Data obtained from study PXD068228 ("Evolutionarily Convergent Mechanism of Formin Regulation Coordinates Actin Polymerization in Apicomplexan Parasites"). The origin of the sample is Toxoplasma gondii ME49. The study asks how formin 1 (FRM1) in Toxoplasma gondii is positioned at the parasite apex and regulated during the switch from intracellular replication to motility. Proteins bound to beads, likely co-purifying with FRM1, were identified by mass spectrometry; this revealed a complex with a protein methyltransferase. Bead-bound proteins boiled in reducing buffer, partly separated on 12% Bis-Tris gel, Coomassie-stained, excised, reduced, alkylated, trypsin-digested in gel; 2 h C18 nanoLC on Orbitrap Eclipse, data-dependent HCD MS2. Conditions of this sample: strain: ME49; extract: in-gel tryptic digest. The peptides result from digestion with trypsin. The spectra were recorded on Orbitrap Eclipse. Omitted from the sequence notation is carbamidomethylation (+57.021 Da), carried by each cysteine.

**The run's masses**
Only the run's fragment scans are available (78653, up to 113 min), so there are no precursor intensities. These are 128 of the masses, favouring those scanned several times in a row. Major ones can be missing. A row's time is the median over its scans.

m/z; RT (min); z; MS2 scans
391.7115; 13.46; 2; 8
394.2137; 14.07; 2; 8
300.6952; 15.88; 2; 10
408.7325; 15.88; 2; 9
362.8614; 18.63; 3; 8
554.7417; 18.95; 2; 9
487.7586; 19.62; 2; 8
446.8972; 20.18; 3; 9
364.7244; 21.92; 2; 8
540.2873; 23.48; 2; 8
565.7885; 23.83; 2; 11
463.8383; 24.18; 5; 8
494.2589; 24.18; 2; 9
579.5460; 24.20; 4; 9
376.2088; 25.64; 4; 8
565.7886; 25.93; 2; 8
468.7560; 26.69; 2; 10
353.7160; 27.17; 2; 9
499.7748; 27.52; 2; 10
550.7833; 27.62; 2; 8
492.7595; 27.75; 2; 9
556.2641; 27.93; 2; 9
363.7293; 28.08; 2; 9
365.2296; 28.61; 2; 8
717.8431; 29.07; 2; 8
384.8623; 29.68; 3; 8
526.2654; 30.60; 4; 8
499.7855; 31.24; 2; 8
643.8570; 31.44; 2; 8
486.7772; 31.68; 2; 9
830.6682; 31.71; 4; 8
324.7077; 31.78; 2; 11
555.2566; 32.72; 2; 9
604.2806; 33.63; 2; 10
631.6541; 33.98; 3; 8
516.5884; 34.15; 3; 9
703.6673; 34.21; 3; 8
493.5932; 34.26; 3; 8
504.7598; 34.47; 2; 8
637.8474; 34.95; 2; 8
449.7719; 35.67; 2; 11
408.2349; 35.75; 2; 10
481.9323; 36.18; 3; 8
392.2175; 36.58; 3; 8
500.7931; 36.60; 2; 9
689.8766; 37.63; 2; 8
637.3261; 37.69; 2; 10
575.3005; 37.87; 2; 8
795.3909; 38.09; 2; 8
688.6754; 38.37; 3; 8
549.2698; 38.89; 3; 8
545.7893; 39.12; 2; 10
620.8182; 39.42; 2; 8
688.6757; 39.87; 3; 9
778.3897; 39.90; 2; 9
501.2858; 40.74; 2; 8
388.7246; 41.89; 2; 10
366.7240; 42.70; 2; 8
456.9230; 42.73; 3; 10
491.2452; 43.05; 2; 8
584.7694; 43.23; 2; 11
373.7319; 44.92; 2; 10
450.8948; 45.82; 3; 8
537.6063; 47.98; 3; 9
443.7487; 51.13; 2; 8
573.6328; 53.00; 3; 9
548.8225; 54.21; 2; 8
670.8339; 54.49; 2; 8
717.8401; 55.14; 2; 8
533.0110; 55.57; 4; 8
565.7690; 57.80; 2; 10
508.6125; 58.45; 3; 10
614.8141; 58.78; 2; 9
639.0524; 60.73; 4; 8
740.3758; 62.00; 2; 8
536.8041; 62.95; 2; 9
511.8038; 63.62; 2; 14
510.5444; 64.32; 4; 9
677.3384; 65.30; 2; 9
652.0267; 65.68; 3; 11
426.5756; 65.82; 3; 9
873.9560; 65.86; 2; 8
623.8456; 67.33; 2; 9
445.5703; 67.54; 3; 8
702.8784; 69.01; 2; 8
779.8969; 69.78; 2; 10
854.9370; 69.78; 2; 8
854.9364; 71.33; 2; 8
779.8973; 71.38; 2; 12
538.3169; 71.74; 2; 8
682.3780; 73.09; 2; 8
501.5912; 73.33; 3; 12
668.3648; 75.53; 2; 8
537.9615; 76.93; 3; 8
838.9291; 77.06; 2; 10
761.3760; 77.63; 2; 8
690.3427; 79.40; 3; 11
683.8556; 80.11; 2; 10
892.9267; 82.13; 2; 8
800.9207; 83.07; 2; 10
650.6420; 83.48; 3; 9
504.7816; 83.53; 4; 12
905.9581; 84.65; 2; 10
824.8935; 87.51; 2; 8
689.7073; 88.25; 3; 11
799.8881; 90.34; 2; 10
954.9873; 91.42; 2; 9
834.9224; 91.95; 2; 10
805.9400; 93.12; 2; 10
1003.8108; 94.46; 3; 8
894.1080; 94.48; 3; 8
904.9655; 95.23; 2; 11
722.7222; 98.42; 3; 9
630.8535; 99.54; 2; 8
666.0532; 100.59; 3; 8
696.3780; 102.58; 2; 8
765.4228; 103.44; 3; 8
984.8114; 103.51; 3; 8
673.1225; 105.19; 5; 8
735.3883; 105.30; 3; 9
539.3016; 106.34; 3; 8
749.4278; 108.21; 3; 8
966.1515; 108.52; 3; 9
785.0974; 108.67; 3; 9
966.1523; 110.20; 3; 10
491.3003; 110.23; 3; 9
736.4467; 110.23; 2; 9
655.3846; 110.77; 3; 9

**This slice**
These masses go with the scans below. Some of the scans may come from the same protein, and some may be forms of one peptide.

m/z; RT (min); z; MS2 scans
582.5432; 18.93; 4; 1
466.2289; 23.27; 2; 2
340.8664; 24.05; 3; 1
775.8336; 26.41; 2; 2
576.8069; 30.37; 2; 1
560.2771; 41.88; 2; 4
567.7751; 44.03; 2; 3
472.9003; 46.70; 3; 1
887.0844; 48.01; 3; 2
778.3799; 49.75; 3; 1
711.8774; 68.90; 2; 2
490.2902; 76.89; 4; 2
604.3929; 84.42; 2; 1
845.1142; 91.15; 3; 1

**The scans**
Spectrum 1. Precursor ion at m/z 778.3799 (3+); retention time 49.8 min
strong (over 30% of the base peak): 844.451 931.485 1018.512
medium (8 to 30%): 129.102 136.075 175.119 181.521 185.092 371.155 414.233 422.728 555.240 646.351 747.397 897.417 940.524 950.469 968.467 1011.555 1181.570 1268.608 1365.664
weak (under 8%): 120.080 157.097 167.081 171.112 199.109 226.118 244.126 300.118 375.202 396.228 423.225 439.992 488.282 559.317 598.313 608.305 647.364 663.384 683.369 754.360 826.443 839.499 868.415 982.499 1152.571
Top candidate: VDKAPSPSDAPSYSSPTSAIAER - firm, 99%
Explained peaks:
imm(Y): 136.075
int. PS-CO: 157.097
int. PS-H2O: 167.081
y1: 175.119
int. PS: 185.092
b4-NH3++: 199.109
int. PSD: 300.118
int. PSDA: 371.155
y3: 375.202
b4-H2O: 396.228
b4: 414.233
y8++: 422.728
y4: 488.282
int. PSPSDA: 555.240
y5: 559.317
b6: 598.313
y6: 646.351
y7: 747.397
y8-H2O: 826.443
y8: 844.451
y17++: 868.415
y9: 931.485
b10: 968.467
y10: 1018.512
y11: 1181.570
y12: 1268.608
y13: 1365.664

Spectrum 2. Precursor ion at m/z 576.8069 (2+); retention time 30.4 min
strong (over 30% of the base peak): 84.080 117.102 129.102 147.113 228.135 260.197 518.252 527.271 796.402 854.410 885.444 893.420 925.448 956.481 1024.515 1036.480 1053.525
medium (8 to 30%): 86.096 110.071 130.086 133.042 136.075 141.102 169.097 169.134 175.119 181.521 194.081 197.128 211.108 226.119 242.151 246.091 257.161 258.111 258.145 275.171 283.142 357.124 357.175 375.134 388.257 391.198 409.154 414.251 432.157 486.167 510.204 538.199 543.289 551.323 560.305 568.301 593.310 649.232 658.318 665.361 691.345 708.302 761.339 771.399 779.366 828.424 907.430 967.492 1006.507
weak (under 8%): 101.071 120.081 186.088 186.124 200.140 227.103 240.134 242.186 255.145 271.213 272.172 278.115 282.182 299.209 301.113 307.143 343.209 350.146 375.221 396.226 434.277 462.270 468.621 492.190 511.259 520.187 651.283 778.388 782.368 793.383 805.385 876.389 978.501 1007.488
Top candidate: VPAGGLDEAAPR - firm, 99%
Explained peaks:
imm(L/I): 86.096
a2: 169.134
y1: 175.119
int. AGG: 186.088
b2: 197.128
int. PAG: 226.119
int. GGL: 228.135
int. AAP: 240.134
y2-NH3: 255.145
y2: 272.172
int. PAGG: 283.142
y3: 343.209
int. PAGGL: 396.226
y4: 414.251
y11++: 527.271
y5: 543.289
y6: 658.318
y7: 771.399
y8: 828.424
y9: 885.444
y10: 956.481
b11: 978.501
y11: 1053.525

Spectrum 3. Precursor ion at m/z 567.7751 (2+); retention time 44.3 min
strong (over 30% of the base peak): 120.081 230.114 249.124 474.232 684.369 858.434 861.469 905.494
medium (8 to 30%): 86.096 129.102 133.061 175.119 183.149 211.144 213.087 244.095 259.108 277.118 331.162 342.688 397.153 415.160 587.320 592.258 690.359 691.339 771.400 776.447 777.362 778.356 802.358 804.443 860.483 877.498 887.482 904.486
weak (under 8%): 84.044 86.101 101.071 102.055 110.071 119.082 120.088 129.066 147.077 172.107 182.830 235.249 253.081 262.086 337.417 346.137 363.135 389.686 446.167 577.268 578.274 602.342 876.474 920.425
Top candidate: EFSSPLPSDR - firm, 99%
Explained peaks:
imm(E-H2O): 84.044
imm(L/I): 86.096
a1: 102.055
imm(F): 120.081
y1: 175.119
int. PL-CO: 183.149
int. PL: 211.144
a2: 249.124
b2-H2O: 259.108
b2: 277.118
y6++: 342.688
b3-H2O: 346.137
y4: 474.232
y5: 587.320
y6: 684.369
y7: 771.400
y8: 858.434

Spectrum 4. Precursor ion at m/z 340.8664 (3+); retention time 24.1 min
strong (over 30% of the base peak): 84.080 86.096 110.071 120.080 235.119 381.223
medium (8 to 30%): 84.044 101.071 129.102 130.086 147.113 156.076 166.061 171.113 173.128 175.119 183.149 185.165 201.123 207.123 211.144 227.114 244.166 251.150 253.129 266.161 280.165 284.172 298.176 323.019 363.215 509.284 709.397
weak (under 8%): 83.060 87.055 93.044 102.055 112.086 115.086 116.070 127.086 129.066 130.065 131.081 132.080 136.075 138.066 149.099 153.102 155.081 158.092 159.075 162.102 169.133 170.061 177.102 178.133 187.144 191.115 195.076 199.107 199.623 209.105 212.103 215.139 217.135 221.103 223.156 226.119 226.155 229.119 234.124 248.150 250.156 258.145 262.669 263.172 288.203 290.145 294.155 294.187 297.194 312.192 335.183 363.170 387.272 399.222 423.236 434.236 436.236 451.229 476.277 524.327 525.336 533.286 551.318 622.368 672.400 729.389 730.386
Top candidate: TPLSLGAPHK - firm, 99%
Explained peaks:
imm(K-NH3): 84.080
imm(L/I): 86.096
imm(H): 110.071
y1-H2O: 129.102
y1-NH3: 130.086
y1: 147.113
a2: 171.113
y3++: 191.115
b2: 199.107
int. GAP: 226.119
int. SLG: 258.145
y2-H2O: 266.161
int. PLS-H2O: 280.165
y2: 284.172
int. PLS: 298.176
b3: 312.192
y3-H2O: 363.215
y3: 381.223
b4: 399.222
y5: 509.284
b6-H2O: 551.318
y6: 622.368
y7: 709.397

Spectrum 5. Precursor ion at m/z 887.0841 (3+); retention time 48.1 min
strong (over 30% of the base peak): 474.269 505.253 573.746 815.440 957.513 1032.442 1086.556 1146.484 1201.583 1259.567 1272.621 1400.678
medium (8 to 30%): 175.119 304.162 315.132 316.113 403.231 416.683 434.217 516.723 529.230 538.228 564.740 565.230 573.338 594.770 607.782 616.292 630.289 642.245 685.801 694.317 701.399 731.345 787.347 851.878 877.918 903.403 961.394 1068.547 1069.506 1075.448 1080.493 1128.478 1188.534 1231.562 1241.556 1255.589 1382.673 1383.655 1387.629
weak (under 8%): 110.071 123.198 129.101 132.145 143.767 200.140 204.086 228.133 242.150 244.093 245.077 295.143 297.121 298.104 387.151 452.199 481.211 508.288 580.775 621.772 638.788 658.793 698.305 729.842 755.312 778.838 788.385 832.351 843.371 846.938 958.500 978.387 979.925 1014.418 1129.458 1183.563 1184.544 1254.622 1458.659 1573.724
Top candidate: APGAHAPEGDENIQADEAANQVAVER - firm, 99%
Explained peaks:
imm(H): 110.071
y1: 175.119
int. NI-CO: 200.140
int. NI: 228.133
int. IQ: 242.150
int. EN: 244.093
int. DE: 245.077
int. ADE-H2O: 298.104
y2: 304.162
int. QAD: 315.132
int. ADE: 316.113
int. ADEA: 387.151
y3: 403.231
b5: 434.217
b10++: 452.199
y4: 474.269
b6: 505.253
b11++: 516.723
b12-H2O++: 564.740
b12-NH3++: 565.230
y5: 573.338
b12++: 573.746
b13-NH3++: 621.772
b13++: 630.289
b14-NH3++: 685.801
b14++: 694.317
y6: 701.399
b15++: 729.842
b8: 731.345
b16-NH3++: 778.838
b16++: 787.347
y7: 815.440
b17++: 851.878
b10: 903.403
y9: 957.513
b20++: 979.925
b11: 1032.442
y10-H2O: 1068.547
y10: 1086.556
b12-H2O: 1128.478
b12-NH3: 1129.458
b12: 1146.484
y11-H2O: 1183.563
y11: 1201.583
b13-H2O: 1241.556
y12-H2O: 1254.622
y12-NH3: 1255.589
b13: 1259.567
y12: 1272.621
y13-H2O: 1382.673
y13-NH3: 1383.655
b14: 1387.629
y13: 1400.678
b15: 1458.659

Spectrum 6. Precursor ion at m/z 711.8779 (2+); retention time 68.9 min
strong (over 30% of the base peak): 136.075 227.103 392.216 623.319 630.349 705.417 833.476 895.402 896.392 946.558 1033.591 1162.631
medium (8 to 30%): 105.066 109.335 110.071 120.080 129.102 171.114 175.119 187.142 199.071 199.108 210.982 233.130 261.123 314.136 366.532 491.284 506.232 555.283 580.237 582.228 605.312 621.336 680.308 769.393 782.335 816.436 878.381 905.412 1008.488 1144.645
Top candidate: YPESLQTLVSASK - firm, 99%
Explained peaks:
y1-H2O: 129.102
imm(Y): 136.075
int. PE-CO: 199.108
int. PE: 227.103
a2: 233.130
b2: 261.123
int. PES: 314.136
y4: 392.216
y5: 491.284
int. PESLQ: 555.283
y12-H2O++: 621.336
y12++: 630.349
y7: 705.417
y8: 833.476
y9: 946.558
y10: 1033.591
y11: 1162.631

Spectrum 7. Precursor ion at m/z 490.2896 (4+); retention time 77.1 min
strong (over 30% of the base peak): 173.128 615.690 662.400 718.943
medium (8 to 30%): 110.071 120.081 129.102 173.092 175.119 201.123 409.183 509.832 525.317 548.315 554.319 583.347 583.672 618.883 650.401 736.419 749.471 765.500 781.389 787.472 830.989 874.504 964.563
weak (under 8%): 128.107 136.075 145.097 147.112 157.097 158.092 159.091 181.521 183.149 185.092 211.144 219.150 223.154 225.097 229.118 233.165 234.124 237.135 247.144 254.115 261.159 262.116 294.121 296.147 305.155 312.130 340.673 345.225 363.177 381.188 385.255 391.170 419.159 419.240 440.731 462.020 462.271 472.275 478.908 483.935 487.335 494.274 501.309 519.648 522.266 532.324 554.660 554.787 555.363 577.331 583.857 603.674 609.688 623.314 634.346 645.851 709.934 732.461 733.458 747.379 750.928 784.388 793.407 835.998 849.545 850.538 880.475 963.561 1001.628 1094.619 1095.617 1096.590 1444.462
Top candidate: LPSSHISAFPRPLPLLGR - firm, 99%
Explained peaks:
imm(H): 110.071
imm(F): 120.081
int. PS-CO: 157.097
y1-NH3: 158.092
int. IS-CO: 173.128
y1: 175.119
a2: 183.149
int. PS: 185.092
int. IS: 201.123
b2: 211.144
int. SH: 225.097
int. SSH-H2O: 294.121
int. SSH: 312.130
y3: 345.225
int. PSSH: 409.183
y17++++: 462.020
y17++++ isotope: 462.271
a5: 494.274
y9++: 509.832
b5: 522.266
y14+++: 525.317
y5: 555.363
y17+++: 615.690
y11++: 618.883
b12++: 645.851
y12++: 662.400
y13-H2O++: 709.934
y13++: 718.943
b14++: 750.928
y7: 765.500
y14++: 787.472
y15++: 830.989
y16++: 874.504
y9-NH3: 1001.628

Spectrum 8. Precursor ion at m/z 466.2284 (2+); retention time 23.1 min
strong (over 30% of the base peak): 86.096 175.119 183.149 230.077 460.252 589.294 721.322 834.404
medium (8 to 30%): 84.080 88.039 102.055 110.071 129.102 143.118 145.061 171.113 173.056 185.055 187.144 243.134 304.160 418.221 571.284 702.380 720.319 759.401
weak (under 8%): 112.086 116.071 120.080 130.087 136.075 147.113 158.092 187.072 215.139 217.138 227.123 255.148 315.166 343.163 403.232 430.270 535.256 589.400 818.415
Top candidate: DGGLEGVER - firm, 99%
Explained peaks:
imm(L/I): 86.096
a1: 88.039
imm(E): 102.055
imm(R-NH3): 112.086
int. GL-CO: 143.118
a2: 145.061
y1-NH3: 158.092
int. GL: 171.113
b2: 173.056
y1: 175.119
int. EG: 187.072
int. LE-CO: 215.139
b3: 230.077
int. LE: 243.134
y2: 304.160
a4: 315.166
b4: 343.163
y3: 403.232
y4: 460.252
y5-H2O: 571.284
y5: 589.294
y6: 702.380
y7: 759.401

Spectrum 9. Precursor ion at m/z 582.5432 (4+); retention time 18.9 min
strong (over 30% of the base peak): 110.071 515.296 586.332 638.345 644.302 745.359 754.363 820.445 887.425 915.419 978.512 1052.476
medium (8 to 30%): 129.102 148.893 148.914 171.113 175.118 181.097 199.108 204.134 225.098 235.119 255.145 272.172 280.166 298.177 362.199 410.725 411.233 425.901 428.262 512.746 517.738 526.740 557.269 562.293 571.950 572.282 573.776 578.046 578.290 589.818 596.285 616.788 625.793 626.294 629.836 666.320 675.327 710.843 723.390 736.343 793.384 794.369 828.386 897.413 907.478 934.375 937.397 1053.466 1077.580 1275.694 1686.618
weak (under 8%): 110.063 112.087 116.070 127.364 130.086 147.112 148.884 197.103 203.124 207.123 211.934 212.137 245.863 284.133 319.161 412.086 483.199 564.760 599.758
Top candidate: REEAASPSSHPTVASPHASGVPR - firm, 99%
Explained peaks:
imm(H): 110.071
imm(R-NH3): 112.087
int. VA: 171.113
y1: 175.118
int. PT-H2O: 181.097
int. SH-CO: 197.103
int. PT: 199.108
int. HP-CO: 207.123
int. SH: 225.098
int. HP: 235.119
y2-NH3: 255.145
y2: 272.172
int. PTV-H2O: 280.166
int. PTV: 298.177
y7++: 362.199
y8++: 410.725
y4-NH3: 411.233
y13+++: 425.901
y4: 428.262
y5: 515.296
b10-H2O++: 517.738
b10++: 526.740
b5: 557.269
p-H2O++++: 578.046
p-NH3++++: 578.290
y6: 586.332
y12++: 589.818
b12-H2O++: 616.788
b12++: 625.793
b6-H2O: 626.294
y13-NH3++: 629.836
y13++: 638.345
b6: 644.302
b13-H2O++: 666.320
b13++: 675.327
b14++: 710.843
y7: 723.390
b15-H2O++: 745.359
b15++: 754.363
b16-NH3++: 794.369
y8: 820.445
b8: 828.386
a9: 887.425
b9-H2O: 897.413
y9: 907.478
b9: 915.419
y10: 978.512
b10: 1052.476
y11: 1077.580
y13: 1275.694

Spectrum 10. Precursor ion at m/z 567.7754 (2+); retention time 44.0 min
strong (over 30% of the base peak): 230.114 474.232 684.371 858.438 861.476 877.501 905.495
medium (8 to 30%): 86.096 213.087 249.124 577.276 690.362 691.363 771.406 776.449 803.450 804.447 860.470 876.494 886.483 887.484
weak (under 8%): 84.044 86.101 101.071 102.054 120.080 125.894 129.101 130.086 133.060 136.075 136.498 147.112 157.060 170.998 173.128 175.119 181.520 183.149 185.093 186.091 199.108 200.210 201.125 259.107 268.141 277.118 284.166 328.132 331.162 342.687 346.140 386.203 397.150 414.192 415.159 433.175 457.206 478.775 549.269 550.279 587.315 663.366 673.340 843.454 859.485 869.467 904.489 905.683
The same precursor as scan 3 and at about the same time. Recurring here: that scan's b2, y1, y4, y5, y6, y6++, y7 and y8.
Top candidate: EFSSPLPSDR - firm, 99%
Explained peaks:
imm(E-H2O): 84.044
imm(L/I): 86.096
a1: 102.054
imm(F): 120.080
y1: 175.119
a2: 249.124
b2-H2O: 259.107
b2: 277.118
y6++: 342.687
b3-H2O: 346.140
y7++: 386.203
b4-H2O: 433.175
y4-NH3: 457.206
y4: 474.232
y5: 587.315
y6: 684.371
y7: 771.406
y8: 858.438

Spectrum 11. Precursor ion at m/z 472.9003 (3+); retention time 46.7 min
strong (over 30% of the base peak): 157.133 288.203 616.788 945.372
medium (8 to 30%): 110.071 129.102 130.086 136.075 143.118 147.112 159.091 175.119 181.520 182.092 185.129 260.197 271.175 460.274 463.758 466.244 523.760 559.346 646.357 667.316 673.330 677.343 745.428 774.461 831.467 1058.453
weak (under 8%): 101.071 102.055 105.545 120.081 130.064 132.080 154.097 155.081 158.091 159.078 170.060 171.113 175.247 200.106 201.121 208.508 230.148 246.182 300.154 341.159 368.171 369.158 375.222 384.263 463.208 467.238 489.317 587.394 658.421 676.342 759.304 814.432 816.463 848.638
Top candidate: ALGEDREWGDLR - firm, 99%
Explained peaks:
imm(E): 102.055
int. LG-CO: 143.118
a2: 157.133
y1-NH3: 158.091
imm(W): 159.091
int. LG: 171.113
y1: 175.119
b2: 185.129
y2-NH3: 271.175
y2: 288.203
int. LGE: 300.154
y7++: 466.244
y8++: 523.760
y10++: 616.788
y11++: 673.330
Further peaks fit a co-eluting peptide: QAWVAEIK [z=2] - y1 147.112, b2 200.106, y2 260.197, y4 460.274, y5 559.346, y6 745.428, y7 816.463

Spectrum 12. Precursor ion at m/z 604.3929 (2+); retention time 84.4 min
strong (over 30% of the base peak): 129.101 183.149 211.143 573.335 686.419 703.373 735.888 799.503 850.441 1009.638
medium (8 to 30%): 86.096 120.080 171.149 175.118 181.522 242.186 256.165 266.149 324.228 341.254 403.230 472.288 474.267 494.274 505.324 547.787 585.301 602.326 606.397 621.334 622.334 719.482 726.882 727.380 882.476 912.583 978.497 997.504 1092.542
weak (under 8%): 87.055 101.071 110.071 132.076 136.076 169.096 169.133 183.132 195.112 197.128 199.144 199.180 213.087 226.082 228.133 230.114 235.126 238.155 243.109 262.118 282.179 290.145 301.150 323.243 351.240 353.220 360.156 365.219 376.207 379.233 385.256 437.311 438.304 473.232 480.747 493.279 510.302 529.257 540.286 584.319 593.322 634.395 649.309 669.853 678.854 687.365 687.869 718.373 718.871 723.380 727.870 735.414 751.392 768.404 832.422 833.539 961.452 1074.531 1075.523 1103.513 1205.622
Top candidate: VVPIILTSPLR - firm, 99%
Explained peaks:
imm(L/I): 86.096
a2: 171.149
y1: 175.118
b2: 199.144
int. PII: 324.228
y3: 385.256
int. PIIL: 437.311
y4: 472.288
y9++: 505.324
y5: 573.335
y6: 686.419
y7: 799.503
y8: 912.583
y9: 1009.638

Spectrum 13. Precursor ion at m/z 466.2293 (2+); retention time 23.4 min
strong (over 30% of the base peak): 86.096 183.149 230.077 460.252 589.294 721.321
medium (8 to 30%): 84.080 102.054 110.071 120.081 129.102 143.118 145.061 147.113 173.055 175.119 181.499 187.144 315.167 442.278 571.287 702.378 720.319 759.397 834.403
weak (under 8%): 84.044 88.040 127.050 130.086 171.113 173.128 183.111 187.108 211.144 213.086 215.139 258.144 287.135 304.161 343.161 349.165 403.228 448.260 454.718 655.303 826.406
Same precursor as scan 8 and at about the same time. The peaks in common include that scan's b4, y1, y2, y3, y4, y5, y6 and y7.
Top candidate: DGGLEGVER - firm, 99%
Explained peaks:
imm(E-H2O): 84.044
imm(L/I): 86.096
a1: 88.040
imm(E): 102.054
int. GL-CO: 143.118
a2: 145.061
int. GL: 171.113
b2: 173.055
y1: 175.119
b3: 230.077
y2-NH3: 287.135
y2: 304.161
a4: 315.167
b4: 343.161
y3: 403.228
y4: 460.252
y5-H2O: 571.287
y5: 589.294
y6: 702.378
y7: 759.397

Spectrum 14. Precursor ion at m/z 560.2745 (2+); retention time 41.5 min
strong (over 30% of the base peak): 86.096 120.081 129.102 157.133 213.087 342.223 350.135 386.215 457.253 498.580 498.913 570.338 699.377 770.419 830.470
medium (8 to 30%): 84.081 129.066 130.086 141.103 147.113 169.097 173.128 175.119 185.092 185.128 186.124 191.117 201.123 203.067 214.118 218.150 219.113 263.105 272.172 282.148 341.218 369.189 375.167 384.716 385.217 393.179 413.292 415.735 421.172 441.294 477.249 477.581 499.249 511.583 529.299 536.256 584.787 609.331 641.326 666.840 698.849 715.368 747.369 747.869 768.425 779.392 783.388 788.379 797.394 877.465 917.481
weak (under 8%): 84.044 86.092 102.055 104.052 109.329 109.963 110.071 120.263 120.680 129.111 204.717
Top candidate: SDFAEIAPNR - firm, 99%
Explained peaks:
imm(E-H2O): 84.044
imm(L/I): 86.096
imm(E): 102.055
imm(F): 120.081
y1: 175.119
b2: 203.067
b3: 350.135
y3-NH3: 369.189
y3: 386.215
a4: 393.179
b4: 421.172
y4: 457.253
y5: 570.338
y6: 699.377
y7: 770.419
y8: 917.481

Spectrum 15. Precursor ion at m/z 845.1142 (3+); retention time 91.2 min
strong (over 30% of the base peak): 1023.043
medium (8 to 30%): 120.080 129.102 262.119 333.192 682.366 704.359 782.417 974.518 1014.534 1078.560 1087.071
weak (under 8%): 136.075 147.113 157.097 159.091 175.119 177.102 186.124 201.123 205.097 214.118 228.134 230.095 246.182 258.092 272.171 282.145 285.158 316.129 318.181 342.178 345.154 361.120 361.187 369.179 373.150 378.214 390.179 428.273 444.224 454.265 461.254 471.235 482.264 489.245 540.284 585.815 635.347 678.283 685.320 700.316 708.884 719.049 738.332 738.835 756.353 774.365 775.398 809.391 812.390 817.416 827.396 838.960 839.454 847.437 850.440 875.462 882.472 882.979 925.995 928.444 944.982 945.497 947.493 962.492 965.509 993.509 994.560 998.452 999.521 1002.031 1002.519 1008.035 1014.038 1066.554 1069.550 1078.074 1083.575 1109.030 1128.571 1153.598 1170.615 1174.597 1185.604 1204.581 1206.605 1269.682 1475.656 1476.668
Top candidate: FGGVQPPSSLFFVSPSAVTAERPR - firm, 99%
Explained peaks:
imm(F): 120.080
int. GV-CO: 129.102
int. GV: 157.097
y1: 175.119
a2: 177.102
int. SL: 201.123
b2: 205.097
int. GGV: 214.118
int. VQ: 228.134
b3: 262.119
y2: 272.171
int. PPS: 282.145
int. GVQ: 285.158
a4: 333.192
int. GGVQ: 342.178
b4: 361.187
int. PPSS: 369.179
y3: 428.273
a5: 461.254
b5-H2O: 471.235
b5: 489.245
y4-NH3: 540.284
y11++: 585.815
y12++: 635.347
y13++: 708.884
y14++: 782.417
y15++: 838.960
y16++: 882.472
y16++ isotope: 882.979
y17++: 925.995
y18-H2O++: 965.509
y18++: 974.518
y19-H2O++: 1014.038
y19-NH3++: 1014.534
y19++: 1023.043
y10-NH3: 1066.554
y20-H2O++: 1078.074
y20-NH3++: 1078.560
y20++: 1087.071
y11-NH3: 1153.598
y11: 1170.615
y12: 1269.682

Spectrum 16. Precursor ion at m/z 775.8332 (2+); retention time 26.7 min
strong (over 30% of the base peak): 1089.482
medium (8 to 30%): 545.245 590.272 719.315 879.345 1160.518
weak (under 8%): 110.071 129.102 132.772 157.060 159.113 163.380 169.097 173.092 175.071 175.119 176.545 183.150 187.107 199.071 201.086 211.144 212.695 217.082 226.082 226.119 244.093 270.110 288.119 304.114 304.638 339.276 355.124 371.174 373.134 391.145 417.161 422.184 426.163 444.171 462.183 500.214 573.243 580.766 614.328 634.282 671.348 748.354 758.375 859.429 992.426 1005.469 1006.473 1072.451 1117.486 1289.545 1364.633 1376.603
Top candidate: SSSEAPLCEPASCR - firm, 99%
Explained peaks:
b2-H2O: 157.060
int. AP: 169.097
int. EA-CO: 173.092
b2: 175.071
y1: 175.119
int. PL-CO: 183.150
int. SE-H2O: 199.071
int. EA: 201.086
int. PL: 211.144
int. SE: 217.082
b3-H2O: 244.093
int. SEA-H2O: 270.110
int. SEA: 288.119
int. SSE: 304.114
int. PLC: 371.174
b4-H2O: 373.134
b4: 391.145
y3: 422.184
b5-H2O: 444.171
b5: 462.183
int. PLCE: 500.214
y9++: 545.245
y5-NH3: 573.243
y10++: 580.766
y5: 590.272
y6: 719.315
y7: 879.345
y8: 992.426
y9-NH3: 1072.451
y9: 1089.482
y10: 1160.518
y11: 1289.545
y12: 1376.603

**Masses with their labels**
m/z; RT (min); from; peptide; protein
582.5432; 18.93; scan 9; REEAASPSSHPTVASPHASGVPR; Cupin domain-containing protein (S8F8V9)
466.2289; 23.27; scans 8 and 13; DGGLEGVER; Cupin domain-containing protein (S8F8V9)
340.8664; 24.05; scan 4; TPLSLGAPHK; Cupin domain-containing protein (S8F8V9)
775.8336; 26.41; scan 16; SSSEAPLCEPASCR; Cupin domain-containing protein (S8F8V9)
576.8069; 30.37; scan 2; VPAGGLDEAAPR; Cupin domain-containing protein (S8F8V9)
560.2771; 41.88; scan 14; SDFAEIAPNR; Cupin domain-containing protein (S8F8V9)
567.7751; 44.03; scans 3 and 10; EFSSPLPSDR; Cupin domain-containing protein (S8F8V9)
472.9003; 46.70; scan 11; ALGEDREWGDLR; Cupin domain-containing protein (S8F8V9)
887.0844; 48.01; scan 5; APGAHAPEGDENIQADEAANQVAVER; Cupin domain-containing protein (S8F8V9)
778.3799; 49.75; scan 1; VDKAPSPSDAPSYSSPTSAIAER; Cupin domain-containing protein (S8F8V9)
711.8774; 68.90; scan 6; YPESLQTLVSASK; Cupin domain-containing protein (S8F8V9)
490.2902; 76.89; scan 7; LPSSHISAFPRPLPLLGR; Cupin domain-containing protein (S8F8V9)
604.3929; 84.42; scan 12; VVPIILTSPLR; Cupin domain-containing protein (S8F8V9)
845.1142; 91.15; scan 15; FGGVQPPSSLFFVSPSAVTAERPR; Cupin domain-containing protein (S8F8V9)

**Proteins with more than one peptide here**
- Scans 1, 2, 3, 4, 5, 6, 7, 8, 9, 10, 11, 12, 13, 14, 15 and 16: 14 peptides of Cupin domain-containing protein (TGME49_213040, S8F8V9). These scans cover residues 168-178, 256-265, 276-299, 482-491, 532-544, 577-585, 668-693, 739-748, 783-819, 854-871, 892-903, 1039-1050 and 1192-1214 of its 1825 residues.